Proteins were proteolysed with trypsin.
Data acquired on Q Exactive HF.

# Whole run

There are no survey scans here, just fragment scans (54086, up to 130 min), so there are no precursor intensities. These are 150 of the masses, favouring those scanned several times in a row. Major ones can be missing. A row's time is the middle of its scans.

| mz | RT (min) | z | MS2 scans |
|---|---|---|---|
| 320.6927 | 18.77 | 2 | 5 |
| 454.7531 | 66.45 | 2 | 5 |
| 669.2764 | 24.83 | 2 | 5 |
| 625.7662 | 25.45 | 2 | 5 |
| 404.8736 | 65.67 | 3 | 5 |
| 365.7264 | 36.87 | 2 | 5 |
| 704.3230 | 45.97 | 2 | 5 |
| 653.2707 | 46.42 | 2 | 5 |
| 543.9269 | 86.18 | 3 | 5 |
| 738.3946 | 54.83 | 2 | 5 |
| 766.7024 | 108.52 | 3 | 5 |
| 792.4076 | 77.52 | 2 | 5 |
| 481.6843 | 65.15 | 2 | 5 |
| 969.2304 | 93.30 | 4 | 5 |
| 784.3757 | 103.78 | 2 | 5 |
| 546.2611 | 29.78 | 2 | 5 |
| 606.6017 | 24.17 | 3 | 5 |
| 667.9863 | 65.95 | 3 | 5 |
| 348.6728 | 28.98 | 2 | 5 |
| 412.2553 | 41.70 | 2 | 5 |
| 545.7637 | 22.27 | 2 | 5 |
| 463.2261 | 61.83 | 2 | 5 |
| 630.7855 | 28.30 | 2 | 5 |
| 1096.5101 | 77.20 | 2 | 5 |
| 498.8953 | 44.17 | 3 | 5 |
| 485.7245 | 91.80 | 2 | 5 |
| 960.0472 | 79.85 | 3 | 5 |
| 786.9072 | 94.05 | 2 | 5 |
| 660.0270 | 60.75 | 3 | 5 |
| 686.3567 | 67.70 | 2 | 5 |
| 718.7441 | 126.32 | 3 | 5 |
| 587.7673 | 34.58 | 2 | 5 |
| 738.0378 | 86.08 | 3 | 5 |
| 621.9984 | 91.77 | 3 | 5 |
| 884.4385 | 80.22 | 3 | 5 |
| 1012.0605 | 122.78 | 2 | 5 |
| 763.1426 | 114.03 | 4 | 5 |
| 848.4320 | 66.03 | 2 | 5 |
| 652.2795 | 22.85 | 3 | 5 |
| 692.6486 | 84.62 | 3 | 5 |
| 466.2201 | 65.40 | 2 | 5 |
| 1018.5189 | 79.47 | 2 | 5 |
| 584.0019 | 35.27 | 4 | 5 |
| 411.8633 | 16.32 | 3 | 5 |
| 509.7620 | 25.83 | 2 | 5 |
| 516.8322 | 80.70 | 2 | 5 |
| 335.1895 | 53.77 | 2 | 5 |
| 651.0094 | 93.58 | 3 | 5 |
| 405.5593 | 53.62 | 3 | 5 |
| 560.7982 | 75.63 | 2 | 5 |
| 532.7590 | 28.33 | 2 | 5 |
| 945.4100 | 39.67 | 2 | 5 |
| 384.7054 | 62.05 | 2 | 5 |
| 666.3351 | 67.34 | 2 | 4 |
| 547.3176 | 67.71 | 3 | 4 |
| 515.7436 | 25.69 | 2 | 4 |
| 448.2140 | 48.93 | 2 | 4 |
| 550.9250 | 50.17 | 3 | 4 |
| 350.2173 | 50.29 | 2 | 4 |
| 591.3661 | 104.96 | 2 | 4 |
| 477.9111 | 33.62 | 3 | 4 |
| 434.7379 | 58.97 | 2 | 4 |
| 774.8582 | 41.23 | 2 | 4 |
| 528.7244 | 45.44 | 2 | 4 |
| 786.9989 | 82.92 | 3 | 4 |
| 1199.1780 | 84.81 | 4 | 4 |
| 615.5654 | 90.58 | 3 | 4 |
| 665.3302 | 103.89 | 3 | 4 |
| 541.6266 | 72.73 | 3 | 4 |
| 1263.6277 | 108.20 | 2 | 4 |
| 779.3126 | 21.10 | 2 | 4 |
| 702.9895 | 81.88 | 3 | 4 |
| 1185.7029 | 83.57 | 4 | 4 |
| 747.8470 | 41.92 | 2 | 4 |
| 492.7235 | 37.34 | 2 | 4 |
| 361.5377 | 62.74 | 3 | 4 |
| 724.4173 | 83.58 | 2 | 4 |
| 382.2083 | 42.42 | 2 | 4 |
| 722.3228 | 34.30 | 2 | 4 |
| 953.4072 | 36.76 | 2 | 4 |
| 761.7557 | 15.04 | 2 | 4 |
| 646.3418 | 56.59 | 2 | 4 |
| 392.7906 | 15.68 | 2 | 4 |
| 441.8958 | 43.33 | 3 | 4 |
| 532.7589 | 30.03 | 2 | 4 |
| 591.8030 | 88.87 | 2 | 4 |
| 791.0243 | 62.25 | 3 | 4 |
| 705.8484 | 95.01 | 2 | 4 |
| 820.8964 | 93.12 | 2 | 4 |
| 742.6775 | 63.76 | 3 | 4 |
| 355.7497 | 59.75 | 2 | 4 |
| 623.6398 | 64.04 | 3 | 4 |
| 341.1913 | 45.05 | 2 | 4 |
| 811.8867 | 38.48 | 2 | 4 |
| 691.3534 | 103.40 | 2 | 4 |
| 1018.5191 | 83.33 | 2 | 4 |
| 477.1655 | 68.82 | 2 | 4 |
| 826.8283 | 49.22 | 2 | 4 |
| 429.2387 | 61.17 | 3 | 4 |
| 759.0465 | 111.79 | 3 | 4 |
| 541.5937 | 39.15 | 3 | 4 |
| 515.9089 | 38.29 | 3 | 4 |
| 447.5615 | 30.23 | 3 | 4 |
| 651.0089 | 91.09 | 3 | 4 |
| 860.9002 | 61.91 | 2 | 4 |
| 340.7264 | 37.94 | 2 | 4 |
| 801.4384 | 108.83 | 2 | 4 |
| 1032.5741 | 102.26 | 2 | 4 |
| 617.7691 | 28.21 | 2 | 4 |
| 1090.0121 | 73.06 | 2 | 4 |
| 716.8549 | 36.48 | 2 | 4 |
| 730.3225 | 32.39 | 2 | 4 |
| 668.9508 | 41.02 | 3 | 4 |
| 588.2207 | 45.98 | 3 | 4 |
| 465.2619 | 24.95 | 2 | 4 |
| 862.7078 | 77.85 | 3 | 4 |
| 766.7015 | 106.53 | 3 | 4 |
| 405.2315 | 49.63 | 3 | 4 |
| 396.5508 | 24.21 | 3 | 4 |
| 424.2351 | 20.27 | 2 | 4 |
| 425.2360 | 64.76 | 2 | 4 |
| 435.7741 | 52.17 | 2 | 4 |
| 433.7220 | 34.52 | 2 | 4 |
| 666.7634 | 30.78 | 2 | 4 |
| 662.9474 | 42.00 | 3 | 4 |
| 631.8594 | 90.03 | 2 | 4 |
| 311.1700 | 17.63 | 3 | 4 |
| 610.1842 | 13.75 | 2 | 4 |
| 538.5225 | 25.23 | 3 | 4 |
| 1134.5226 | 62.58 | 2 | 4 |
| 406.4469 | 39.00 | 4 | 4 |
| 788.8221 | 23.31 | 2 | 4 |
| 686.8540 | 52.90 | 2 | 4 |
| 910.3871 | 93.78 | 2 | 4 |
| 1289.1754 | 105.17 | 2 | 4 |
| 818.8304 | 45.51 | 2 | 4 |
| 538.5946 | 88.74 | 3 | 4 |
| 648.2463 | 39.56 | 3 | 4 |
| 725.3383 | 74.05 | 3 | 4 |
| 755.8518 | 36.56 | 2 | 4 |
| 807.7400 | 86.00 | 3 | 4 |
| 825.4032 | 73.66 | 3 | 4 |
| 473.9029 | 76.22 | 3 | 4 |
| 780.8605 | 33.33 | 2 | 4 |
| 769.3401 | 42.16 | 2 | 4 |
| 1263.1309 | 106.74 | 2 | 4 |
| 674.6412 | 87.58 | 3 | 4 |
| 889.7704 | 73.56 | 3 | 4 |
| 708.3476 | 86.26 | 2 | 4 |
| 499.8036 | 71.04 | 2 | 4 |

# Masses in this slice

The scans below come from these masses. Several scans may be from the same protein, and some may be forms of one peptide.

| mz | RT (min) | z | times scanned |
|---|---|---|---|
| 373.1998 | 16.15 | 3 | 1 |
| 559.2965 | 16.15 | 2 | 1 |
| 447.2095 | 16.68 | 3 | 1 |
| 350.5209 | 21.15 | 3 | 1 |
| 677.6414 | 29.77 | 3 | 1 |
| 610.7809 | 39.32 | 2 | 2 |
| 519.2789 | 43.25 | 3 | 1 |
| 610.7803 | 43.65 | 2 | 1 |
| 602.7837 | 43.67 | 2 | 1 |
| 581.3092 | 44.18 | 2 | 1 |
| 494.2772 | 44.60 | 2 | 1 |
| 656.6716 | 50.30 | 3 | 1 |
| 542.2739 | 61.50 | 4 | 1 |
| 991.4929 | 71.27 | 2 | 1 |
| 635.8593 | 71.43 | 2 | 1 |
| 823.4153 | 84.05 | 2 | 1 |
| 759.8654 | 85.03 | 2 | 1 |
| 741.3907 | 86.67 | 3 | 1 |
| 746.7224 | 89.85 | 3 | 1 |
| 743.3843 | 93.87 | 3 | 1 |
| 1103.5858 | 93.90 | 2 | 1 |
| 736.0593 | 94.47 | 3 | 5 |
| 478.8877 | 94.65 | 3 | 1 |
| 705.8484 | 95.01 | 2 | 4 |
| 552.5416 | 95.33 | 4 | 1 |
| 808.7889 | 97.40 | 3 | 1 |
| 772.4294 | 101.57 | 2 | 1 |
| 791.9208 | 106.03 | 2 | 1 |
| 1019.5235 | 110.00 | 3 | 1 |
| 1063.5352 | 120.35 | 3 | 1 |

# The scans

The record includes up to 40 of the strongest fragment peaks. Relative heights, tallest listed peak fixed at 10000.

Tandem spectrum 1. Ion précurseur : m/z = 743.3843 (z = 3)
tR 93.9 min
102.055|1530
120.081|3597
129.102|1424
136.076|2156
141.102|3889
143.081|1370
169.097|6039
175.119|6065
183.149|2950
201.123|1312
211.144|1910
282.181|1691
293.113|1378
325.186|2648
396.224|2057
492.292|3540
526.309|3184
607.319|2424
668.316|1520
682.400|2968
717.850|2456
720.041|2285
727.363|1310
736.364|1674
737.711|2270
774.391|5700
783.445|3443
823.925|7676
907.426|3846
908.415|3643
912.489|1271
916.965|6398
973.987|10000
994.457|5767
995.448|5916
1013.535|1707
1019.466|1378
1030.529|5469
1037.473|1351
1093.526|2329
Candidate sequences: {"APLNWVLVNGETETGVTLHR + a sodium ion in place of a proton (+21.982 Da) (site open)": 0.90}
What each peak is:
102.055|1530 E immonium
120.081|3597 ?
129.102|1424 ?
136.076|2156 ?
141.102|3889 a2
143.081|1370 ?
169.097|6039 b2
175.119|6065 y1
183.149|2950 int PL-CO
201.123|1312 int VT
211.144|1910 int PL
282.181|1691 b3
293.113|1378 ?
325.186|2648 int PLN
396.224|2057 b4
492.292|3540 ?
526.309|3184 y4
607.319|2424 ?
668.316|1520 y12 2+
682.400|2968 y6
717.850|2456 y13 2+
720.041|2285 ?
727.363|1310 ?
736.364|1674 ?
737.711|2270 precursor-NH3 3+
774.391|5700 y14 2+
783.445|3443 y7
823.925|7676 y15 2+
907.426|3846 ?
908.415|3643 ?
912.489|1271 y8
916.965|6398 y16 2+
973.987|10000 y17 2+
994.457|5767 ?
995.448|5916 ?
1013.535|1707 y9
1019.466|1378 ?
1030.529|5469 y18 2+
1037.473|1351 ?
1093.526|2329 ?

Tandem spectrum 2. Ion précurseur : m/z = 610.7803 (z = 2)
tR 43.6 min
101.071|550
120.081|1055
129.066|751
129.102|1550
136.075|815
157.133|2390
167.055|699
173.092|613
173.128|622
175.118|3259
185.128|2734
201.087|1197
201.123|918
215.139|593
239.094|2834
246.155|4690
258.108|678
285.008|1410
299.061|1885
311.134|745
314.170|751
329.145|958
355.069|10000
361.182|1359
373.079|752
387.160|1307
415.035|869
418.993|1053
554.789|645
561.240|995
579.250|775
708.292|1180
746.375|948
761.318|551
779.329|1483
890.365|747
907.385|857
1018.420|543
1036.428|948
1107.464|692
Candidate sequences: {"LAEQAEW(+31.99)DAR": 0.90}
What each peak is:
101.071|550 Q immonium
120.081|1055 ?
129.066|751 ?
129.102|1550 ?
136.075|815 ?
157.133|2390 a2
167.055|699 ?
173.092|613 int AE-CO
173.128|622 ?
175.118|3259 y1
185.128|2734 b2
201.087|1197 int AE
201.123|918 ?
215.139|593 ?
239.094|2834 ?
246.155|4690 y2
258.108|678 int EQ
285.008|1410 ?
299.061|1885 ?
311.134|745 int AEQ-H2O
314.170|751 b3
329.145|958 int AEQ
355.069|10000 ?
361.182|1359 y3
373.079|752 ?
387.160|1307 ?
415.035|869 ?
418.993|1053 ?
554.789|645 ?
561.240|995 y4-H2O
579.250|775 y4
708.292|1180 y5
746.375|948 ?
761.318|551 y6-H2O
779.329|1483 y6
890.365|747 y7-NH3
907.385|857 y7
1018.420|543 y8-H2O
1036.428|948 y8
1107.464|692 y9

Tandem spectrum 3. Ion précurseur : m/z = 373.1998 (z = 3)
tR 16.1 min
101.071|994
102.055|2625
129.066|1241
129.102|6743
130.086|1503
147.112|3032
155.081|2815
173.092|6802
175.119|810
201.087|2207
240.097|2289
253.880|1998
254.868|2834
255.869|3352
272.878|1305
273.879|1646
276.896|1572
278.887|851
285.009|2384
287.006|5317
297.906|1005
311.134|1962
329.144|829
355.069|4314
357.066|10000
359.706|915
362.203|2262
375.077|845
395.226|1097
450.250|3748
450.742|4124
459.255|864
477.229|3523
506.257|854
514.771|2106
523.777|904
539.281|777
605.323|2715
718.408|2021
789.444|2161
Candidate sequences: {"AEQAVK(+14.02)DSQK": 0.40}
What each peak is:
101.071|994 Q immonium
102.055|2625 E immonium
129.066|1241 ?
129.102|6743 y1-H2O
130.086|1503 y1-NH3
147.112|3032 y1
155.081|2815 ?
173.092|6802 a2
175.119|810 ?
201.087|2207 b2
240.097|2289 ?
253.880|1998 ?
254.868|2834 ?
255.869|3352 ?
272.878|1305 ?
273.879|1646 ?
276.896|1572 ?
278.887|851 ?
285.009|2384 ?
287.006|5317 ?
297.906|1005 ?
311.134|1962 b3-H2O
329.144|829 b3
355.069|4314 ?
357.066|10000 ?
359.706|915 y6 2+
362.203|2262 y3
375.077|845 ?
395.226|1097 y7 2+
450.250|3748 y8-H2O 2+
450.742|4124 y8-NH3 2+
459.255|864 y8 2+
477.229|3523 y4
506.257|854 ?
514.771|2106 y9-H2O 2+
523.777|904 y9 2+
539.281|777 ?
605.323|2715 ?
718.408|2021 y6
789.444|2161 y7

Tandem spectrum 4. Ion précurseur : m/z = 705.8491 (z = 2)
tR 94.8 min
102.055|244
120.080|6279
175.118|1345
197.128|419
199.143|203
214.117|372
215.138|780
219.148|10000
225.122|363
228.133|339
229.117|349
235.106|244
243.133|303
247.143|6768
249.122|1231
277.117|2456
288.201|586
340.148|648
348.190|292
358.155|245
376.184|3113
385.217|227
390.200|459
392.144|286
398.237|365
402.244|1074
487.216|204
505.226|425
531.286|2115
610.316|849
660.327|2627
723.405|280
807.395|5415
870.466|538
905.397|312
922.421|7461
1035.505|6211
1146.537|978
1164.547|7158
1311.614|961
Candidate sequences: {"VFELDFEENLR": 0.99}
What each peak is:
102.055|244 E immonium
120.080|6279 F immonium
175.118|1345 y1
197.128|419 ?
199.143|203 ?
214.117|372 ?
215.138|780 int EL-CO
219.148|10000 a2
225.122|363 int EL-H2O
228.133|339 int NL
229.117|349 int LD
235.106|244 ?
243.133|303 int EL
247.143|6768 b2
249.122|1231 int FE-CO
277.117|2456 int FE
288.201|586 y2
340.148|648 ?
348.190|292 a3
358.155|245 ?
376.184|3113 b3
385.217|227 y3-NH3
390.200|459 int FEL
392.144|286 int DFE
398.237|365 ?
402.244|1074 y3
487.216|204 ?
505.226|425 int FELD
531.286|2115 y4
610.316|849 ?
660.327|2627 y5
723.405|280 ?
807.395|5415 y6
870.466|538 ?
905.397|312 y7-NH3
922.421|7461 y7
1035.505|6211 y8
1146.537|978 y9-H2O
1164.547|7158 y9
1311.614|961 y10

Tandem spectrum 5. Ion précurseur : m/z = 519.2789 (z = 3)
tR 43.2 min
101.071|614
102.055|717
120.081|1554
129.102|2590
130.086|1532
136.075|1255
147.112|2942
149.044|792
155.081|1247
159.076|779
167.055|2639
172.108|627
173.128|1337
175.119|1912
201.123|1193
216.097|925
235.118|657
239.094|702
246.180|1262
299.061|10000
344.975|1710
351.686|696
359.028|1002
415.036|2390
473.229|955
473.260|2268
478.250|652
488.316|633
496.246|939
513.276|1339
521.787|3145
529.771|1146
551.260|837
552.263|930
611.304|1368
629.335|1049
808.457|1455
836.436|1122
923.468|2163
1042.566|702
Candidate sequences: {"QAVTNPHNTLYAVK": 0.90}
What each peak is:
101.071|614 a1
102.055|717 ?
120.081|1554 ?
129.102|2590 y1-H2O
130.086|1532 y1-NH3
136.075|1255 Y immonium
147.112|2942 y1
149.044|792 ?
155.081|1247 ?
159.076|779 ?
167.055|2639 ?
172.108|627 a2
173.128|1337 ?
175.119|1912 ?
201.123|1193 ?
216.097|925 ?
235.118|657 ?
239.094|702 ?
246.180|1262 y2
299.061|10000 ?
344.975|1710 ?
351.686|696 ?
359.028|1002 ?
415.036|2390 ?
473.229|955 b9-H2O 2+
473.260|2268 y8 2+
478.250|652 ?
488.316|633 ?
496.246|939 b5-H2O
513.276|1339 precursor-H2O 3+
521.787|3145 y9 2+
529.771|1146 b10-H2O 2+
551.260|837 ?
552.263|930 ?
611.304|1368 ?
629.335|1049 y11 2+
808.457|1455 y7
836.436|1122 ?
923.468|2163 ?
1042.566|702 y9

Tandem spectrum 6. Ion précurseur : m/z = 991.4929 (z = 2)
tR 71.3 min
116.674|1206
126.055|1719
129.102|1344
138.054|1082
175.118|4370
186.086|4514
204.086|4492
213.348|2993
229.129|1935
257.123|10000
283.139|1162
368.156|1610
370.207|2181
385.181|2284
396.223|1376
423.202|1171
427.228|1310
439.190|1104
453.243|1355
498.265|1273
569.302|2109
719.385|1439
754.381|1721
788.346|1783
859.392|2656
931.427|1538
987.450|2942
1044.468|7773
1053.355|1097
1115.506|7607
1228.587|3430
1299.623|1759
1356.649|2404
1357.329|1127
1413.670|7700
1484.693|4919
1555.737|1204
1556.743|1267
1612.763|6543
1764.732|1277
Candidate sequences: {"NAAIGAAGGALAGGAAGYYTER": 0.99}
What each peak is:
116.674|1206 ?
126.055|1719 ?
129.102|1344 ?
138.054|1082 ?
175.118|4370 y1
186.086|4514 b2
204.086|4492 ?
213.348|2993 ?
229.129|1935 a3
257.123|10000 b3
283.139|1162 ?
368.156|1610 ?
370.207|2181 b4
385.181|2284 ?
396.223|1376 ?
423.202|1171 ?
427.228|1310 b5
439.190|1104 ?
453.243|1355 ?
498.265|1273 b6
569.302|2109 b7
719.385|1439 ?
754.381|1721 b10
788.346|1783 y6
859.392|2656 y7
931.427|1538 ?
987.450|2942 y9
1044.468|7773 y10
1053.355|1097 ?
1115.506|7607 y11
1228.587|3430 y12
1299.623|1759 y13
1356.649|2404 y14
1357.329|1127 ?
1413.670|7700 y15
1484.693|4919 y16
1555.737|1204 y17
1556.743|1267 y17 isotope
1612.763|6543 y18
1764.732|1277 ?

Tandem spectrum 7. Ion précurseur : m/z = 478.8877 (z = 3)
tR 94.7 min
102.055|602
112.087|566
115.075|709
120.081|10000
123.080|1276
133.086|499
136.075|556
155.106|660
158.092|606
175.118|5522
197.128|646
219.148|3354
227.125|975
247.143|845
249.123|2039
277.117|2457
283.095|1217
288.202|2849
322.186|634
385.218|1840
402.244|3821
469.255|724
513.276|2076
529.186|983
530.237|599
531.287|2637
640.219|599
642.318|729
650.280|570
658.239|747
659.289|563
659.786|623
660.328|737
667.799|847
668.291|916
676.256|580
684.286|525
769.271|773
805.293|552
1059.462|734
Compared with scan 4, this peptide measures about 23.96 Da heavier. The peaks in common include scan 4's b2, y1, y2, y3 and y4. Shifted by that mass: that scan's y5 to 684.286, y8 to 1059.462.
Candidate sequences: {"VFELDFEENLR with an aluminium ion in place of three protons (+23.958 Da); the site is not settled": 0.90}
What each peak is:
102.055|602 E immonium
112.087|566 R-NH3 immonium
115.075|709 ?
120.081|10000 F immonium
123.080|1276 ?
133.086|499 ?
136.075|556 ?
155.106|660 ?
158.092|606 y1-NH3
175.118|5522 y1
197.128|646 ?
219.148|3354 a2
227.125|975 ?
247.143|845 b2
249.123|2039 int FE-CO
277.117|2457 int FE
283.095|1217 ?
288.202|2849 y2
322.186|634 ?
385.218|1840 y3-NH3
402.244|3821 y3
469.255|724 ?
513.276|2076 y4-H2O
529.186|983 int LDFE(+23.96)
530.237|599 y8 2+
531.287|2637 y4
640.219|599 ?
642.318|729 ?
650.280|570 ?
658.239|747 ?
659.289|563 y10-H2O 2+
659.786|623 y10-H2O 2+ isotope
660.328|737 ?
667.799|847 ?
668.291|916 y10 2+
676.256|580 ?
684.286|525 y5
769.271|773 ?
805.293|552 ?
1059.462|734 y8

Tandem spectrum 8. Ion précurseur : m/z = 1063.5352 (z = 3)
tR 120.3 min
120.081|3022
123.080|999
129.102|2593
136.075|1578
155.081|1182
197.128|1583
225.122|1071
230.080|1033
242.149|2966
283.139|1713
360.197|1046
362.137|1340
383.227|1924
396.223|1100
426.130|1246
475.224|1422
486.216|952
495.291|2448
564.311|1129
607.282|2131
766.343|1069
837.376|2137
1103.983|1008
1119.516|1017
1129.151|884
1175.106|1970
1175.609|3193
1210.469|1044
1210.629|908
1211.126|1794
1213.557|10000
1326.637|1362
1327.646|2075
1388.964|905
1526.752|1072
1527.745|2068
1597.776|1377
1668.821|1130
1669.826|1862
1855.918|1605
Candidate sequences: {"VQYMDVSPAQIVSVAASLIPFLEHDDANR at M+3": 0.65, "VQ(+0.98)YMDVSPAQIVSVAASLIPFLEHDDANR at M+2": 0.15, "VQYMDVSPAQ(+0.98)IVSVAASLIPFLEHDDANR at M+2": 0.10}
The extra dalton could be deamidation or an isotope peak.
What each peak is (first sequence):
120.081|3022 F immonium
123.080|999 ?
129.102|2593 ?
136.075|1578 Y immonium
155.081|1182 ?
197.128|1583 ?
225.122|1071 ?
230.080|1033 ?
242.149|2966 int VAA
283.139|1713 ?
360.197|1046 y3
362.137|1340 ?
383.227|1924 ?
396.223|1100 ?
426.130|1246 ?
475.224|1422 y4
486.216|952 ?
495.291|2448 ?
564.311|1129 ?
607.282|2131 y10 2+
766.343|1069 ?
837.376|2137 ?
1103.983|1008 ?
1119.516|1017 b10
1129.151|884 ?
1175.106|1970 ?
1175.609|3193 ?
1210.469|1044 ?
1210.629|908 ?
1211.126|1794 ?
1213.557|10000 y10
1326.637|1362 y11
1327.646|2075 y11 isotope
1388.964|905 ?
1526.752|1072 y13
1527.745|2068 y13 isotope
1597.776|1377 y14
1668.821|1130 y15
1669.826|1862 y15 isotope
1855.918|1605 ?

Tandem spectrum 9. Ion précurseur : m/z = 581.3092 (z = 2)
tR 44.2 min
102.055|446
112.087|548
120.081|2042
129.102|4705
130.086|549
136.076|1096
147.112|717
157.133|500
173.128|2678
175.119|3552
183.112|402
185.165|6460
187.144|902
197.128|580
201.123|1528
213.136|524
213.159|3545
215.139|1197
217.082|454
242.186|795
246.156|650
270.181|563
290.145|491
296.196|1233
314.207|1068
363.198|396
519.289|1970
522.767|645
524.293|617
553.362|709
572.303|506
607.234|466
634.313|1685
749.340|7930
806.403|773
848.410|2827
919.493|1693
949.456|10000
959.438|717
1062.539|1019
Candidate sequences: {"VLTVDDSSVAR": 0.99}
What each peak is:
102.055|446 ?
112.087|548 R-NH3 immonium
120.081|2042 ?
129.102|4705 ?
130.086|549 ?
136.076|1096 ?
147.112|717 ?
157.133|500 ?
173.128|2678 int TV-CO
175.119|3552 y1
183.112|402 int TV-H2O
185.165|6460 a2
187.144|902 int LT-CO
197.128|580 int LT-H2O
201.123|1528 int TV
213.136|524 ?
213.159|3545 b2
215.139|1197 int LT
217.082|454 ?
242.186|795 ?
246.156|650 y2
270.181|563 ?
290.145|491 ?
296.196|1233 b3-H2O
314.207|1068 b3
363.198|396 ?
519.289|1970 y5
522.767|645 y10-H2O 2+
524.293|617 ?
553.362|709 ?
572.303|506 precursor-H2O 2+
607.234|466 ?
634.313|1685 y6
749.340|7930 y7
806.403|773 ?
848.410|2827 y8
919.493|1693 ?
949.456|10000 y9
959.438|717 ?
1062.539|1019 y10

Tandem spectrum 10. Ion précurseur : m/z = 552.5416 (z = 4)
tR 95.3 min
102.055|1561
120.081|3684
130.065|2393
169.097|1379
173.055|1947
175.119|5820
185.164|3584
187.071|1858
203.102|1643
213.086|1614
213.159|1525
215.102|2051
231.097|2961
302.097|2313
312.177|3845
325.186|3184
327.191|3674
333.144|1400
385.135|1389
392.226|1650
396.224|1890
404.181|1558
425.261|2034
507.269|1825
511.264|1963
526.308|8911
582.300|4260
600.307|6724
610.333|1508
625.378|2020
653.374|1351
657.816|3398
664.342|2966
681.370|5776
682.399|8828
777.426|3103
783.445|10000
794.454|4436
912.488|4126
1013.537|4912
Against scan 1, this peptide measures about 20.99 Da lighter. Recurring here: scan 1's b2, b4, y1, y4, y6, y7, y8 and y9. Moved by the same mass, divided by the ion's charge: scan 1's y12 2+ to 657.816.
Candidate sequences: {"APLNWVLVN(+0.98)GETETGVTLHR": 0.98}
What each peak is:
102.055|1561 E immonium
120.081|3684 ?
130.065|2393 ?
169.097|1379 b2
173.055|1947 int N(+0.98)G
175.119|5820 y1
185.164|3584 int VL-CO
187.071|1858 int GE
203.102|1643 int ET-CO
213.086|1614 int ET-H2O
213.159|1525 int VL
215.102|2051 int VN(+0.98)
231.097|2961 int ET
302.097|2313 int N(+0.98)GE
312.177|3845 y2
325.186|3184 int PLN
327.191|3674 ?
333.144|1400 ?
385.135|1389 ?
392.226|1650 y7 2+
396.224|1890 b4
404.181|1558 ?
425.261|2034 y3
507.269|1825 y9 2+
511.264|1963 int PLNW
526.308|8911 y4
582.300|4260 b5
600.307|6724 y11 2+
610.333|1508 int PLNWV
625.378|2020 y5
653.374|1351 a6
657.816|3398 y12 2+
664.342|2966 b6-NH3
681.370|5776 b6
682.399|8828 y6
777.426|3103 b7-NH3
783.445|10000 y7
794.454|4436 b7
912.488|4126 y8
1013.537|4912 y9

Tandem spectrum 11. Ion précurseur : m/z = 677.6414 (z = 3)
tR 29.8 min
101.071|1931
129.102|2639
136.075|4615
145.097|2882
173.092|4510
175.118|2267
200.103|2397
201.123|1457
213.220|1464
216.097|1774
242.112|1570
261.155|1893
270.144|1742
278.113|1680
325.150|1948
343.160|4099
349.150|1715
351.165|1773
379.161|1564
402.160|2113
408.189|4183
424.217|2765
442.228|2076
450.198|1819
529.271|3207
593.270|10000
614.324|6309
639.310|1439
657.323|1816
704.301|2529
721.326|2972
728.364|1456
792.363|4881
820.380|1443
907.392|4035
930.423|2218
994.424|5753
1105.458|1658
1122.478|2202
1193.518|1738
Candidate sequences: {"ATSTVTGGYAQSDAQGQM(+15.99)NK": 0.99}
What each peak is:
101.071|1931 Q immonium
129.102|2639 y1-H2O
136.075|4615 Y immonium
145.097|2882 a2
173.092|4510 b2
175.118|2267 ?
200.103|2397 int AQ
201.123|1457 int TV
213.220|1464 ?
216.097|1774 int QS
242.112|1570 b3-H2O
261.155|1893 y2
270.144|1742 ?
278.113|1680 int GGY
325.150|1948 ?
343.160|4099 b4-H2O
349.150|1715 int GGYA
351.165|1773 ?
379.161|1564 int TGGY
402.160|2113 int AQSD
408.189|4183 y3
424.217|2765 ?
442.228|2076 b5-H2O
450.198|1819 int YAQS
529.271|3207 y5-CH4SO
593.270|10000 y5
614.324|6309 ?
639.310|1439 ?
657.323|1816 b8-H2O
704.301|2529 y6-NH3
721.326|2972 y6
728.364|1456 y7-CH4SO
792.363|4881 y7
820.380|1443 b9-H2O
907.392|4035 y8
930.423|2218 y9-CH4SO
994.424|5753 y9
1105.458|1658 y10-NH3
1122.478|2202 y10
1193.518|1738 y11

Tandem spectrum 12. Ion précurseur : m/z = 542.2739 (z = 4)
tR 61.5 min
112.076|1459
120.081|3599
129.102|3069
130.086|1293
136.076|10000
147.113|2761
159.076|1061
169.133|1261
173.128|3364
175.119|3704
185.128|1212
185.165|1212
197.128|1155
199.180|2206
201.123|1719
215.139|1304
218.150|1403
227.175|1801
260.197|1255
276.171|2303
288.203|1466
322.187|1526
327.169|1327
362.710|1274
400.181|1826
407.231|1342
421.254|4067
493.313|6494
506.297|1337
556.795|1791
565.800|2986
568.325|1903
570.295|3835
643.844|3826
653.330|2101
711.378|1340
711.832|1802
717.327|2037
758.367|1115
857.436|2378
Candidate sequences: {"TGNKFERPVTVGYM(+15.99)YM(+15.99)LK": 0.90}
What each peak is:
112.076|1459 ?
120.081|3599 F immonium
129.102|3069 y1-H2O
130.086|1293 y1-NH3
136.076|10000 Y immonium
147.113|2761 y1
159.076|1061 b2
169.133|1261 ?
173.128|3364 ?
175.119|3704 ?
185.128|1212 ?
185.165|1212 ?
197.128|1155 ?
199.180|2206 ?
201.123|1719 ?
215.139|1304 ?
218.150|1403 ?
227.175|1801 ?
260.197|1255 y2
276.171|2303 ?
288.203|1466 ?
322.187|1526 ?
327.169|1327 ?
362.710|1274 ?
400.181|1826 ?
407.231|1342 y3
421.254|4067 ?
493.313|6494 ?
506.297|1337 y4-CH4SO
556.795|1791 b10-H2O 2+
565.800|2986 b10 2+
568.325|1903 ?
570.295|3835 y4
643.844|3826 b12 2+
653.330|2101 y5-CH4SO
711.378|1340 ?
711.832|1802 ?
717.327|2037 y5
758.367|1115 ?
857.436|2378 ?

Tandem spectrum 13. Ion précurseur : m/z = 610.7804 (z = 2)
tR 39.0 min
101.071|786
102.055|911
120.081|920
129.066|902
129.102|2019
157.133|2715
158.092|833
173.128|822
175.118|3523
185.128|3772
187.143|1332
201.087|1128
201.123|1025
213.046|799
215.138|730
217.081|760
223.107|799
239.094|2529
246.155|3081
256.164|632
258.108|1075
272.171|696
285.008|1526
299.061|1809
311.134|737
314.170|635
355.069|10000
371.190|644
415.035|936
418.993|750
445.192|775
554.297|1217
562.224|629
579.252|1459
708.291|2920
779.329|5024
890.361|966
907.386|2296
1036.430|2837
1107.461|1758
The same precursor as scan 2, but 5 min earlier. The peaks in common include that scan's y1, y2, y4, y5, y6, y7, y8 and y9.
Candidate sequences: {"LAEQAEW(+31.99)DAR": 0.90}
What each peak is:
101.071|786 Q immonium
102.055|911 E immonium
120.081|920 ?
129.066|902 ?
129.102|2019 ?
157.133|2715 a2
158.092|833 y1-NH3
173.128|822 ?
175.118|3523 y1
185.128|3772 b2
187.143|1332 ?
201.087|1128 int AE
201.123|1025 ?
213.046|799 ?
215.138|730 ?
217.081|760 ?
223.107|799 ?
239.094|2529 ?
246.155|3081 y2
256.164|632 ?
258.108|1075 int EQ
272.171|696 ?
285.008|1526 ?
299.061|1809 ?
311.134|737 ?
314.170|635 b3
355.069|10000 ?
371.190|644 ?
415.035|936 ?
418.993|750 ?
445.192|775 y7-H2O 2+
554.297|1217 ?
562.224|629 y4-NH3
579.252|1459 y4
708.291|2920 y5
779.329|5024 y6
890.361|966 y7-NH3
907.386|2296 y7
1036.430|2837 y8
1107.461|1758 y9

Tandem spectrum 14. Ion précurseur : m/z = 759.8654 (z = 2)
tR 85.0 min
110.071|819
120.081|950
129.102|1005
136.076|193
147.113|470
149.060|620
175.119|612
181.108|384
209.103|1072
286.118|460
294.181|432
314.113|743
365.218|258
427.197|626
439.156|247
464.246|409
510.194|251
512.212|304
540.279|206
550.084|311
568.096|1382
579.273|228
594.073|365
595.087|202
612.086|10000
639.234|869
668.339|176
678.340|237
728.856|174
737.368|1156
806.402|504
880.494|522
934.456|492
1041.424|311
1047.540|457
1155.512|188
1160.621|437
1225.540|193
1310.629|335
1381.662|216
Candidate sequences: {"HADDAEPFSALAFK": 0.99}
What each peak is:
110.071|819 H immonium
120.081|950 F immonium
129.102|1005 y1-H2O
136.076|193 ?
147.113|470 y1
149.060|620 ?
175.119|612 ?
181.108|384 a2
209.103|1072 b2
286.118|460 ?
294.181|432 y2
314.113|743 ?
365.218|258 y3
427.197|626 ?
439.156|247 b4
464.246|409 ?
510.194|251 b5
512.212|304 b10-H2O 2+
540.279|206 ?
550.084|311 ?
568.096|1382 ?
579.273|228 ?
594.073|365 ?
595.087|202 ?
612.086|10000 ?
639.234|869 b6
668.339|176 ?
678.340|237 ?
728.856|174 ?
737.368|1156 ?
806.402|504 ?
880.494|522 y8
934.456|492 ?
1041.424|311 b10
1047.540|457 ?
1155.512|188 ?
1160.621|437 ?
1225.540|193 b12
1310.629|335 y12
1381.662|216 y13

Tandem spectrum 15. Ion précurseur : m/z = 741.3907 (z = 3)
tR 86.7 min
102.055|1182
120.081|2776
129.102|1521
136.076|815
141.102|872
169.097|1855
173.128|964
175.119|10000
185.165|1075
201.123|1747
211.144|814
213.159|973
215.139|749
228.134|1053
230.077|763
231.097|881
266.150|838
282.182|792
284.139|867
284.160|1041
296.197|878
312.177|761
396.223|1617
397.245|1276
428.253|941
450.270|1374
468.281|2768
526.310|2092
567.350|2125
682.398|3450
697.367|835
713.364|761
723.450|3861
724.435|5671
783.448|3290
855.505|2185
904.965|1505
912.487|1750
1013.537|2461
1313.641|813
Compared with scan 1, this peptide measures about 5.98 Da lighter. Shared peaks include scan 1's b3, b4, y1, y4, y6, y7, y8 and y9.
Candidate sequences: {"APLNW(+15.99)VLVNGETETGVTLHR": 0.75}
What each peak is:
102.055|1182 E immonium
120.081|2776 ?
129.102|1521 ?
136.076|815 ?
141.102|872 a2
169.097|1855 b2
173.128|964 int VT-CO
175.119|10000 y1
185.165|1075 int VL-CO
201.123|1747 int VT
211.144|814 int PL
213.159|973 int VL
215.139|749 int TL
228.134|1053 int LN
230.077|763 ?
231.097|881 int ET
266.150|838 ?
282.182|792 b3
284.139|867 ?
284.160|1041 ?
296.197|878 ?
312.177|761 y2
396.223|1617 b4
397.245|1276 ?
428.253|941 ?
450.270|1374 ?
468.281|2768 ?
526.310|2092 y4
567.350|2125 ?
682.398|3450 y6
697.367|835 b6
713.364|761 ?
723.450|3861 ?
724.435|5671 ?
783.448|3290 y7
855.505|2185 ?
904.965|1505 y16-H2O 2+
912.487|1750 y8
1013.537|2461 y9
1313.641|813 y12

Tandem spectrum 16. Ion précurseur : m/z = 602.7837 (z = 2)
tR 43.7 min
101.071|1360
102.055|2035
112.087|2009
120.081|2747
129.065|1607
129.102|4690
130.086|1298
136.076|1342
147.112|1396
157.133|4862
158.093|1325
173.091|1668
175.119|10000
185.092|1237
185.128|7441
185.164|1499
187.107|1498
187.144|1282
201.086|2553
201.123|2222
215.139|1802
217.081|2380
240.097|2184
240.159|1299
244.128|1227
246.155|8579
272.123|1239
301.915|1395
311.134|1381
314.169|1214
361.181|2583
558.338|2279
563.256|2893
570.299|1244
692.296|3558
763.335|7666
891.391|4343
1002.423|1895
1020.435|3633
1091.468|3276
Against scan 2, this peptide measures about 15.99 Da lighter. Shared peaks include that scan's b2, b3, y1, y2 and y3. Moved by the same mass: scan 2's y4 to 563.256, y5 to 692.296, y6 to 763.335, y7 to 891.391, y8 to 1020.435.
Candidate sequences: {"LAEQAEW(+15.99)DAR": 0.90}
What each peak is:
101.071|1360 Q immonium
102.055|2035 E immonium
112.087|2009 R-NH3 immonium
120.081|2747 ?
129.065|1607 ?
129.102|4690 ?
130.086|1298 ?
136.076|1342 ?
147.112|1396 ?
157.133|4862 a2
158.093|1325 y1-NH3
173.091|1668 int AE-CO
175.119|10000 y1
185.092|1237 ?
185.128|7441 b2
185.164|1499 ?
187.107|1498 ?
187.144|1282 ?
201.086|2553 int AE
201.123|2222 ?
215.139|1802 ?
217.081|2380 ?
240.097|2184 ?
240.159|1299 ?
244.128|1227 ?
246.155|8579 y2
272.123|1239 ?
301.915|1395 ?
311.134|1381 ?
314.169|1214 b3
361.181|2583 y3
558.338|2279 ?
563.256|2893 y4
570.299|1244 ?
692.296|3558 y5
763.335|7666 y6
891.391|4343 y7
1002.423|1895 y8-H2O
1020.435|3633 y8
1091.468|3276 y9

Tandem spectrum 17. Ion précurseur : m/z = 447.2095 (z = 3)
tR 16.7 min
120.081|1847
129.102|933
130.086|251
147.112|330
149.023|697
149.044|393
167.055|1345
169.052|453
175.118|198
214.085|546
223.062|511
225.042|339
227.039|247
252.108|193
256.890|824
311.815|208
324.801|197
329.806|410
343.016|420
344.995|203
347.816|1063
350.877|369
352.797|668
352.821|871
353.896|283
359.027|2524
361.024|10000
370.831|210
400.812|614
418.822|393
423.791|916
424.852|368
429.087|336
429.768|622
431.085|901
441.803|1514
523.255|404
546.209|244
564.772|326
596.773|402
Candidate sequences: {"FM(+15.99)NHVM(+15.99)ESGKK": 0.90}
What each peak is:
120.081|1847 F immonium
129.102|933 y1-H2O
130.086|251 y1-NH3
147.112|330 y1
149.023|697 ?
149.044|393 ?
167.055|1345 ?
169.052|453 ?
175.118|198 ?
214.085|546 ?
223.062|511 ?
225.042|339 ?
227.039|247 ?
252.108|193 ?
256.890|824 ?
311.815|208 ?
324.801|197 ?
329.806|410 ?
343.016|420 ?
344.995|203 ?
347.816|1063 ?
350.877|369 ?
352.797|668 ?
352.821|871 ?
353.896|283 ?
359.027|2524 ?
361.024|10000 ?
370.831|210 ?
400.812|614 ?
418.822|393 ?
423.791|916 ?
424.852|368 ?
429.087|336 ?
429.768|622 ?
431.085|901 ?
441.803|1514 ?
523.255|404 y9 2+
546.209|244 b4
564.772|326 ?
596.773|402 y10 2+

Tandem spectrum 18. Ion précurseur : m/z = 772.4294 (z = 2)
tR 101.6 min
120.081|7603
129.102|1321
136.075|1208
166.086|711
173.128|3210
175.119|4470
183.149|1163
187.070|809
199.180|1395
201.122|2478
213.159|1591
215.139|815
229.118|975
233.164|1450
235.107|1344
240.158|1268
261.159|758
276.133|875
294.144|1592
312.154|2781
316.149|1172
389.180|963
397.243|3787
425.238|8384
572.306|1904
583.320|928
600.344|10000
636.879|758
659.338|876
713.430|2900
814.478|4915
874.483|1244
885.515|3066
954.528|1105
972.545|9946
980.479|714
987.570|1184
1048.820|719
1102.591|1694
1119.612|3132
Candidate sequences: {"(-17.03)-QTVLFSATLPQSIR": 0.99}
What each peak is:
120.081|7603 F immonium
129.102|1321 ?
136.075|1208 ?
166.086|711 ?
173.128|3210 int TV-CO
175.119|4470 y1
183.149|1163 ?
187.070|809 ?
199.180|1395 ?
201.122|2478 int TV
213.159|1591 int VL
215.139|815 int TL
229.118|975 ?
233.164|1450 int LF-CO
235.107|1344 int FS
240.158|1268 ?
261.159|758 int LF
276.133|875 ?
294.144|1592 b3-H2O
312.154|2781 b3
316.149|1172 ?
389.180|963 ?
397.243|3787 a4
425.238|8384 b4
572.306|1904 b5
583.320|928 y5-NH3
600.344|10000 y5
636.879|758 ?
659.338|876 b6
713.430|2900 y6
814.478|4915 y7
874.483|1244 ?
885.515|3066 y8
954.528|1105 y9-H2O
972.545|9946 y9
980.479|714 ?
987.570|1184 ?
1048.820|719 ?
1102.591|1694 y10-NH3
1119.612|3132 y10

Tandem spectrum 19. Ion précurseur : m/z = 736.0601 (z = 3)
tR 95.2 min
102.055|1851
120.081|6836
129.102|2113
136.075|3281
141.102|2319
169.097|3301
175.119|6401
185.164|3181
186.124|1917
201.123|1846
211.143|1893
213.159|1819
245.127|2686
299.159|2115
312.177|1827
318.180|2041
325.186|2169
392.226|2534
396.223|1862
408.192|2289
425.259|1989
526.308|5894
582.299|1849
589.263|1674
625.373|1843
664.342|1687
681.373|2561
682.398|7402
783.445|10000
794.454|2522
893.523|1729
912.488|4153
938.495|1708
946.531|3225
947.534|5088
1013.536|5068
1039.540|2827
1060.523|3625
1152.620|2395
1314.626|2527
Against scan 10, this peptide measures about 0.98 Da lighter. Recurring here: scan 10's y3, y4, y5, y6, y7, y7 2+, y8 and y9.
Candidate sequences: {"APLNWVLVNGETETGVTLHR": 0.99}
What each peak is:
102.055|1851 E immonium
120.081|6836 ?
129.102|2113 ?
136.075|3281 ?
141.102|2319 a2
169.097|3301 b2
175.119|6401 y1
185.164|3181 int VL-CO
186.124|1917 ?
201.123|1846 int VT
211.143|1893 int PL
213.159|1819 int VL
245.127|2686 ?
299.159|2115 ?
312.177|1827 y2
318.180|2041 ?
325.186|2169 int PLN
392.226|2534 y7 2+
396.223|1862 b4
408.192|2289 ?
425.259|1989 y3
526.308|5894 y4
582.299|1849 b5
589.263|1674 ?
625.373|1843 y5
664.342|1687 b6-NH3
681.373|2561 b6
682.398|7402 y6
783.445|10000 y7
794.454|2522 b7
893.523|1729 b8
912.488|4153 y8
938.495|1708 ?
946.531|3225 ?
947.534|5088 ?
1013.536|5068 y9
1039.540|2827 ?
1060.523|3625 ?
1152.620|2395 ?
1314.626|2527 ?

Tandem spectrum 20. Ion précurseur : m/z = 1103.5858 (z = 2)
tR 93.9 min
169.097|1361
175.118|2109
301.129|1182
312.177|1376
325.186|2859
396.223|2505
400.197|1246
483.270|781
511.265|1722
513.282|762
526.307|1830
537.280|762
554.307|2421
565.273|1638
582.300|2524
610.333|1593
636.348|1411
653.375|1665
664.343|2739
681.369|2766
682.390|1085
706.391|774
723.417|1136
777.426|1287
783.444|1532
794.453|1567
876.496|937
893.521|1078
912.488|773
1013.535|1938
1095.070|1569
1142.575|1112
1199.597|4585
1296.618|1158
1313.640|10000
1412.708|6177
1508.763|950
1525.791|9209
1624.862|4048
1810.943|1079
Same neutral mass as scan 19, in a different charge state. The peaks in common include scan 19's b8, y1, y2, y4, y6, y7, y8 and y9.
Candidate sequences: {"APLNWVLVNGETETGVTLHR": 0.99}
What each peak is:
169.097|1361 b2
175.118|2109 y1
301.129|1182 int NW
312.177|1376 y2
325.186|2859 int PLN
396.223|2505 b4
400.197|1246 int NWV
483.270|781 ?
511.265|1722 int PLNW
513.282|762 int LNWV
526.307|1830 y4
537.280|762 ?
554.307|2421 a5
565.273|1638 b5-NH3
582.300|2524 b5
610.333|1593 int PLNWV
636.348|1411 ?
653.375|1665 a6
664.343|2739 b6-NH3
681.369|2766 b6
682.390|1085 y6
706.391|774 ?
723.417|1136 int PLNWVL
777.426|1287 b7-NH3
783.444|1532 y7
794.453|1567 b7
876.496|937 b8-NH3
893.521|1078 b8
912.488|773 y8
1013.535|1938 y9
1095.070|1569 precursor-NH3 2+
1142.575|1112 y10
1199.597|4585 y11
1296.618|1158 y12-NH3
1313.640|10000 y12
1412.708|6177 y13
1508.763|950 y14-NH3
1525.791|9209 y14
1624.862|4048 y15
1810.943|1079 y16

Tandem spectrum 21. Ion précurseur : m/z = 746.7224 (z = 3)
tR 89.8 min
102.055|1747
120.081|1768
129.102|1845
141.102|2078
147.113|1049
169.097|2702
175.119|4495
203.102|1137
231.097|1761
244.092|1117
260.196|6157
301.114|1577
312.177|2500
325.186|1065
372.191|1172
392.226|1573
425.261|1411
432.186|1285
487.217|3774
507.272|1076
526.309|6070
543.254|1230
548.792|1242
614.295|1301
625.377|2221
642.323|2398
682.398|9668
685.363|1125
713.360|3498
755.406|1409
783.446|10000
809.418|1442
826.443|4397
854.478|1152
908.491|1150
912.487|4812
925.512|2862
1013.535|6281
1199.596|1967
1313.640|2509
Against scan 19, the neutral mass is about 31.99 Da heavier. The peaks in common include that scan's y3, y4, y5, y6, y7, y7 2+, y8 and y9. Shifted by that mass: that scan's b5 to 614.295, b6 to 713.360, b7 to 826.443, b8 to 925.512.
Candidate sequences: {"APLNW(+31.99)VLVNGETETGVTLHR": 0.85}
What each peak is:
102.055|1747 E immonium
120.081|1768 ?
129.102|1845 ?
141.102|2078 a2
147.113|1049 ?
169.097|2702 b2
175.119|4495 y1
203.102|1137 int ET-CO
231.097|1761 int ET
244.092|1117 ?
260.196|6157 ?
301.114|1577 int NGE
312.177|2500 y2
325.186|1065 int PLN
372.191|1172 ?
392.226|1573 y7 2+
425.261|1411 y3
432.186|1285 int NW(+31.99)V
487.217|3774 ?
507.272|1076 y9 2+
526.309|6070 y4
543.254|1230 int PLNW(+31.99)
548.792|1242 ?
614.295|1301 b5
625.377|2221 y5
642.323|2398 int PLNW(+31.99)V
682.398|9668 y6
685.363|1125 a6
713.360|3498 b6
755.406|1409 int PLNW(+31.99)VL
783.446|10000 y7
809.418|1442 b7-NH3
826.443|4397 b7
854.478|1152 ?
908.491|1150 b8-NH3
912.487|4812 y8
925.512|2862 b8
1013.535|6281 y9
1199.596|1967 y11
1313.640|2509 y12

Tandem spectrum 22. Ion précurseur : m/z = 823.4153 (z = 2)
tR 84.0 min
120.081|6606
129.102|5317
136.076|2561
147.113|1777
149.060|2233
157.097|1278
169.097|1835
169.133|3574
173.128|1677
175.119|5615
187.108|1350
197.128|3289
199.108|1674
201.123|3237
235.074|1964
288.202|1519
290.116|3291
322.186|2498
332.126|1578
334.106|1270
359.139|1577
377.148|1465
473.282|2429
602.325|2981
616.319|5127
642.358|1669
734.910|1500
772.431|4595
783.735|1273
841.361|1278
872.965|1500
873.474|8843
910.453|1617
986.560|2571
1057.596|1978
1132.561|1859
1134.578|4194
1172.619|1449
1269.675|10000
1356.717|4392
Candidate sequences: {"AAM(+15.99)SPDALTGLEANLR": 0.99}
What each peak is:
120.081|6606 ?
129.102|5317 ?
136.076|2561 ?
147.113|1777 ?
149.060|2233 ?
157.097|1278 ?
169.097|1835 ?
169.133|3574 ?
173.128|1677 ?
175.119|5615 y1
187.108|1350 ?
197.128|3289 ?
199.108|1674 ?
201.123|3237 ?
235.074|1964 int M(+15.99)S
288.202|1519 y2
290.116|3291 b3
322.186|2498 ?
332.126|1578 int M(+15.99)SP
334.106|1270 ?
359.139|1577 b4-H2O
377.148|1465 b4
473.282|2429 y4
602.325|2981 y5
616.319|5127 ?
642.358|1669 ?
734.910|1500 ?
772.431|4595 y7
783.735|1273 ?
841.361|1278 ?
872.965|1500 ?
873.474|8843 y8
910.453|1617 ?
986.560|2571 y9
1057.596|1978 y10
1132.561|1859 ?
1134.578|4194 ?
1172.619|1449 y11
1269.675|10000 y12
1356.717|4392 y13

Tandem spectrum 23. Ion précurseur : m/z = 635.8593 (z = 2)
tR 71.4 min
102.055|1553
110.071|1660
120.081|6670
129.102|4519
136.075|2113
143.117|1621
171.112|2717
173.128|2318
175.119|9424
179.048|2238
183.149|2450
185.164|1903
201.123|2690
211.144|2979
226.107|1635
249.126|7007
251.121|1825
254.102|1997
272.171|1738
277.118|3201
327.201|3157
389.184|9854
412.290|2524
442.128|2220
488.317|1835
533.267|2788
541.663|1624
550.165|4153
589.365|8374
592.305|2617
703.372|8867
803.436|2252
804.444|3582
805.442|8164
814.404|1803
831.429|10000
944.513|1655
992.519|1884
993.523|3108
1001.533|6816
Candidate sequences: {"LGVGIQGLASGE(+14.02)R": 0.85}
What each peak is:
102.055|1553 ?
110.071|1660 ?
120.081|6670 ?
129.102|4519 ?
136.075|2113 ?
143.117|1621 a2
171.112|2717 b2
173.128|2318 ?
175.119|9424 y1
179.048|2238 ?
183.149|2450 ?
185.164|1903 ?
201.123|2690 ?
211.144|2979 ?
226.107|1635 ?
249.126|7007 ?
251.121|1825 ?
254.102|1997 ?
272.171|1738 ?
277.118|3201 ?
327.201|3157 b4
389.184|9854 ?
412.290|2524 ?
442.128|2220 ?
488.317|1835 ?
533.267|2788 y5
541.663|1624 ?
550.165|4153 ?
589.365|8374 ?
592.305|2617 ?
703.372|8867 y7
803.436|2252 ?
804.444|3582 ?
805.442|8164 ?
814.404|1803 y8-NH3
831.429|10000 y8
944.513|1655 y9
992.519|1884 ?
993.523|3108 ?
1001.533|6816 y10

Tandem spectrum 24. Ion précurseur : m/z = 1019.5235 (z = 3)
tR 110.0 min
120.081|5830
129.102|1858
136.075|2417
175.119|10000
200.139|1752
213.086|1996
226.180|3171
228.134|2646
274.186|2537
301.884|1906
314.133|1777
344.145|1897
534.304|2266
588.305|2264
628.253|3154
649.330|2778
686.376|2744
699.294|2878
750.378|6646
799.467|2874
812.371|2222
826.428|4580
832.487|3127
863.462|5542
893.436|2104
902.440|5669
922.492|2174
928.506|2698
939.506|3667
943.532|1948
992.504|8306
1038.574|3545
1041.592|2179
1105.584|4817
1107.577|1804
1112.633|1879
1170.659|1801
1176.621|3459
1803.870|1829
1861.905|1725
Candidate sequences: {"LGVNVDDLLVSQPDTGEQALEITDM(+15.99)LVR": 0.90}
What each peak is:
120.081|5830 ?
129.102|1858 ?
136.075|2417 ?
175.119|10000 y1
200.139|1752 ?
213.086|1996 int PD
226.180|3171 ?
228.134|2646 ?
274.186|2537 y2
301.884|1906 ?
314.133|1777 int PDT
344.145|1897 int DDL
534.304|2266 y4
588.305|2264 ?
628.253|3154 int PDTGEQ
649.330|2778 y5
686.376|2744 y6-CH4SO
699.294|2878 ?
750.378|6646 y6
799.467|2874 y7-CH4SO
812.371|2222 ?
826.428|4580 b8
832.487|3127 ?
863.462|5542 y7
893.436|2104 y16-H2O 2+
902.440|5669 y16 2+
922.492|2174 b9-NH3
928.506|2698 y8-CH4SO
939.506|3667 b9
943.532|1948 ?
992.504|8306 y8
1038.574|3545 b10
1041.592|2179 y9-CH4SO
1105.584|4817 y9
1107.577|1804 ?
1112.633|1879 y10-CH4SO
1170.659|1801 ?
1176.621|3459 y10
1803.870|1829 y16
1861.905|1725 ?

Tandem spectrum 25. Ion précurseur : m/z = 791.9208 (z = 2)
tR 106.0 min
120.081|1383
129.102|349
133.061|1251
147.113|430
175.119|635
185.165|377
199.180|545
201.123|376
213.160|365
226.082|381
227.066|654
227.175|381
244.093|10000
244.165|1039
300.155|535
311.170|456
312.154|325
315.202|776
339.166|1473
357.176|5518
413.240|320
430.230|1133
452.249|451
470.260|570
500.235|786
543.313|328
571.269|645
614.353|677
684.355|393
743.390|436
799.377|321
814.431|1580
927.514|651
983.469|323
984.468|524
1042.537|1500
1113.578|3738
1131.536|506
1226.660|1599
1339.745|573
Candidate sequences: unassigned

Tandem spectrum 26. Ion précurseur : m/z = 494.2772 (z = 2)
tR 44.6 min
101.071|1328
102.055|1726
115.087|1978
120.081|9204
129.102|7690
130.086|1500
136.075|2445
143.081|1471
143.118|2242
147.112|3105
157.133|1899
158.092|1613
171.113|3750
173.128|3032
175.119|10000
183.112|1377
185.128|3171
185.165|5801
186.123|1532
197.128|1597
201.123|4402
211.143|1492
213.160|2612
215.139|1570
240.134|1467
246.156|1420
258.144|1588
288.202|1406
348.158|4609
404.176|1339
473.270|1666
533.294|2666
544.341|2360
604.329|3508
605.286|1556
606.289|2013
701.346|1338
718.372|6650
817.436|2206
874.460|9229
Candidate sequences: {"IGVNAGSLEK": 0.99}
What each peak is:
101.071|1328 ?
102.055|1726 E immonium
115.087|1978 ?
120.081|9204 ?
129.102|7690 y1-H2O
130.086|1500 y1-NH3
136.075|2445 ?
143.081|1471 ?
143.118|2242 a2
147.112|3105 y1
157.133|1899 ?
158.092|1613 ?
171.113|3750 b2
173.128|3032 ?
175.119|10000 ?
183.112|1377 ?
185.128|3171 ?
185.165|5801 ?
186.123|1532 ?
197.128|1597 ?
201.123|4402 ?
211.143|1492 ?
213.160|2612 ?
215.139|1570 ?
240.134|1467 ?
246.156|1420 ?
258.144|1588 y2-H2O
288.202|1406 ?
348.158|4609 ?
404.176|1339 ?
473.270|1666 ?
533.294|2666 y5
544.341|2360 ?
604.329|3508 y6
605.286|1556 ?
606.289|2013 ?
701.346|1338 y7-NH3
718.372|6650 y7
817.436|2206 y8
874.460|9229 y9

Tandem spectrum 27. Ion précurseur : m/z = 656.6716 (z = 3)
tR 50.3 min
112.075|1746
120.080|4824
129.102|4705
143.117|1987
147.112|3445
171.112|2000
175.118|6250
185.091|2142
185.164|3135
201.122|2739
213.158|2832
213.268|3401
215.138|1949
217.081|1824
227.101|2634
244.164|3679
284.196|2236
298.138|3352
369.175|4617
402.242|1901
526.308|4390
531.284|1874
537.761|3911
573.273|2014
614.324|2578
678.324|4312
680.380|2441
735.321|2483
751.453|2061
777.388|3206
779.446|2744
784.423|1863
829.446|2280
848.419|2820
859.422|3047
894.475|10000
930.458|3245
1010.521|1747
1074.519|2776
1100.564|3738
Candidate sequences: {"LRQQPGVDPEAVM(+15.99)EGVAR": 0.99}
What each peak is:
112.075|1746 ?
120.080|4824 ?
129.102|4705 ?
143.117|1987 ?
147.112|3445 ?
171.112|2000 ?
175.118|6250 y1
185.091|2142 ?
185.164|3135 ?
201.122|2739 ?
213.158|2832 ?
213.268|3401 ?
215.138|1949 ?
217.081|1824 ?
227.101|2634 ?
244.164|3679 ?
284.196|2236 ?
298.138|3352 int PEA
369.175|4617 int PGVD
402.242|1901 y4
526.308|4390 b4
531.284|1874 y5
537.761|3911 y10 2+
573.273|2014 ?
614.324|2578 y6-CH4SO
678.324|4312 y6
680.380|2441 b6
735.321|2483 ?
751.453|2061 a7
777.388|3206 y7
779.446|2744 b7
784.423|1863 y8-CH4SO
829.446|2280 ?
848.419|2820 y8
859.422|3047 ?
894.475|10000 b8
930.458|3245 ?
1010.521|1747 y10-CH4SO
1074.519|2776 y10
1100.564|3738 ?

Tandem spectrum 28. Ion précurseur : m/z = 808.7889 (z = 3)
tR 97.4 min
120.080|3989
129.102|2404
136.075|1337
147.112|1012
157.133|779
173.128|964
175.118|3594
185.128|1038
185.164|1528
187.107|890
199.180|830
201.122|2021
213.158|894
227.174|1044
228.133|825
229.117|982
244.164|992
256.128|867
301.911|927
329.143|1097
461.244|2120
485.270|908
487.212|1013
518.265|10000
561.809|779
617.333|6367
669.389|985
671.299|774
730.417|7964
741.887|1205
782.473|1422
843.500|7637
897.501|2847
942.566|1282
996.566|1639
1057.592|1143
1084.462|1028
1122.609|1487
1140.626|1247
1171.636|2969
Candidate sequences: {"IALKDAGIDVGSINDVILVGGQTR": 0.99}
What each peak is:
120.080|3989 ?
129.102|2404 ?
136.075|1337 ?
147.112|1012 ?
157.133|779 a2
173.128|964 int SI-CO
175.118|3594 y1
185.128|1038 b2
185.164|1528 int VI-CO
187.107|890 ?
199.180|830 int IL-CO
201.122|2021 int SI
213.158|894 int VI
227.174|1044 int IL
228.133|825 int IN
229.117|982 int ID
244.164|992 ?
256.128|867 ?
301.911|927 ?
329.143|1097 int NDV
461.244|2120 y4
485.270|908 ?
487.212|1013 ?
518.265|10000 y5
561.809|779 b12-H2O 2+
617.333|6367 y6
669.389|985 b7
671.299|774 ?
730.417|7964 y7
741.887|1205 b15 2+
782.473|1422 b8
843.500|7637 y8
897.501|2847 b9
942.566|1282 y9
996.566|1639 b10
1057.592|1143 y10
1084.462|1028 ?
1122.609|1487 b12-H2O
1140.626|1247 b12
1171.636|2969 y11

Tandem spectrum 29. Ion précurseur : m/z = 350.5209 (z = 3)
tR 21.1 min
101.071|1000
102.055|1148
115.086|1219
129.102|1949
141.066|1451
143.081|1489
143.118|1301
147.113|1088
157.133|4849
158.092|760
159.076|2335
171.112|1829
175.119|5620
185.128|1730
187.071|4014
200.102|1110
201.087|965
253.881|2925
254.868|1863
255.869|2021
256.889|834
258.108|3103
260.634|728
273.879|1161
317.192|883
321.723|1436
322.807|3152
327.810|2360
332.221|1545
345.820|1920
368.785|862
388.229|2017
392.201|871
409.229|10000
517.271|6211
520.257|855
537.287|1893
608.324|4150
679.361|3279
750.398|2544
Candidate sequences: {"LGEAAAQPHR": 0.99}
What each peak is:
101.071|1000 Q immonium
102.055|1148 E immonium
115.086|1219 ?
129.102|1949 ?
141.066|1451 ?
143.081|1489 ?
143.118|1301 a2
147.113|1088 ?
157.133|4849 ?
158.092|760 y1-NH3
159.076|2335 ?
171.112|1829 b2
175.119|5620 y1
185.128|1730 ?
187.071|4014 ?
200.102|1110 ?
201.087|965 ?
253.881|2925 ?
254.868|1863 ?
255.869|2021 ?
256.889|834 ?
258.108|3103 int GEA
260.634|728 y4-NH3 2+
273.879|1161 ?
317.192|883 ?
321.723|1436 ?
322.807|3152 ?
327.810|2360 ?
332.221|1545 ?
345.820|1920 ?
368.785|862 ?
388.229|2017 ?
392.201|871 y3-NH3
409.229|10000 y3
517.271|6211 ?
520.257|855 y4-NH3
537.287|1893 y4
608.324|4150 y5
679.361|3279 y6
750.398|2544 y7

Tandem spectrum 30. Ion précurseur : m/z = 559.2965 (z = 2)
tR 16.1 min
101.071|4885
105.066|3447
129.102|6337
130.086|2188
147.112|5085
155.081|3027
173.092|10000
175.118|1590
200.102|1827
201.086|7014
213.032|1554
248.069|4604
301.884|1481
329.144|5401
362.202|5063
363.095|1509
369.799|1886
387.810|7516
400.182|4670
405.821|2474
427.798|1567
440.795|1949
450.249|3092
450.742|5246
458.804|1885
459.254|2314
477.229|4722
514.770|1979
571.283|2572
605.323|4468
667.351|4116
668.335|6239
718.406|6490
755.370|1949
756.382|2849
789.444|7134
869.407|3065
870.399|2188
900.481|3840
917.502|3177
Candidate sequences: {"AEQAVK(+14.02)DSQK": 0.35, "AEQAVKD(+14.02)SQK": 0.10}
Too few site-determining ions to place the modification firmly.
What each peak is (first sequence):
101.071|4885 Q immonium
105.066|3447 ?
129.102|6337 y1-H2O
130.086|2188 y1-NH3
147.112|5085 y1
155.081|3027 ?
173.092|10000 a2
175.118|1590 ?
200.102|1827 int QA
201.086|7014 b2
213.032|1554 ?
248.069|4604 ?
301.884|1481 ?
329.144|5401 b3
362.202|5063 y3
363.095|1509 ?
369.799|1886 ?
387.810|7516 ?
400.182|4670 b4
405.821|2474 ?
427.798|1567 ?
440.795|1949 ?
450.249|3092 y8-H2O 2+
450.742|5246 y8-NH3 2+
458.804|1885 ?
459.254|2314 y8 2+
477.229|4722 y4
514.770|1979 y9-H2O 2+
571.283|2572 ?
605.323|4468 ?
667.351|4116 ?
668.335|6239 ?
718.406|6490 y6
755.370|1949 ?
756.382|2849 b7
789.444|7134 y7
869.407|3065 ?
870.399|2188 ?
900.481|3840 y8-NH3
917.502|3177 y8

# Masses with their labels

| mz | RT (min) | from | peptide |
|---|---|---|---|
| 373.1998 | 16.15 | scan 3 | AEQAVK(+14.02)DSQK (only a guess) |
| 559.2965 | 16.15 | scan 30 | AEQAVK(+14.02)DSQK (only a guess) |
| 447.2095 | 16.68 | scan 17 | FM(+15.99)NHVM(+15.99)ESGKK |
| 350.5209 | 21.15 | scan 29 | LGEAAAQPHR |
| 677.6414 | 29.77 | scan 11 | ATSTVTGGYAQSDAQGQM(+15.99)NK |
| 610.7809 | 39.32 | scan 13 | LAEQAEW(+31.99)DAR |
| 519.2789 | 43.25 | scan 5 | QAVTNPHNTLYAVK |
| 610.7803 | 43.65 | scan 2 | LAEQAEW(+31.99)DAR |
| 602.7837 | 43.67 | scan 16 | LAEQAEW(+15.99)DAR |
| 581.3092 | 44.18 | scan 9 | VLTVDDSSVAR |
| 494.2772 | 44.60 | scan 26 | IGVNAGSLEK |
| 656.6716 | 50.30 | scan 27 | LRQQPGVDPEAVM(+15.99)EGVAR |
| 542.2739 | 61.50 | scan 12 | TGNKFERPVTVGYM(+15.99)YM(+15.99)LK |
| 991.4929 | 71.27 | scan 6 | NAAIGAAGGALAGGAAGYYTER |
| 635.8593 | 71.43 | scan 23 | LGVGIQGLASGE(+14.02)R |
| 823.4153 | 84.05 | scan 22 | AAM(+15.99)SPDALTGLEANLR |
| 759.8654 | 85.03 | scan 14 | HADDAEPFSALAFK |
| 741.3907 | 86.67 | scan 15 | APLNW(+15.99)VLVNGETETGVTLHR (uncertain) |
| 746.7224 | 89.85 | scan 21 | APLNW(+31.99)VLVNGETETGVTLHR |
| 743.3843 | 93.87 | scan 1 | APLNWVLVNGETETGVTLHR, carrying a sodium ion in place of a proton (+21.982 Da) at an undetermined site |
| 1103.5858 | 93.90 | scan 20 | APLNWVLVNGETETGVTLHR |
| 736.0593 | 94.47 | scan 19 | APLNWVLVNGETETGVTLHR |
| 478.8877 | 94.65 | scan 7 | VFELDFEENLR plus an aluminium ion in place of three protons (+23.958 Da), site not determined |
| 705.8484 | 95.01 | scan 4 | VFELDFEENLR |
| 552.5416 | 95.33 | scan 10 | APLNWVLVN(+0.98)GETETGVTLHR |
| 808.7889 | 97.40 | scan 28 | IALKDAGIDVGSINDVILVGGQTR |
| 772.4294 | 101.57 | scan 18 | (-17.03)-QTVLFSATLPQSIR |
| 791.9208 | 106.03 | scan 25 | unknown |
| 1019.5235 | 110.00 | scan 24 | LGVNVDDLLVSQPDTGEQALEITDM(+15.99)LVR |
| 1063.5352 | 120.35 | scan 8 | VQYMDVSPAQIVSVAASLIPFLEHDDANR at M+3 (uncertain) |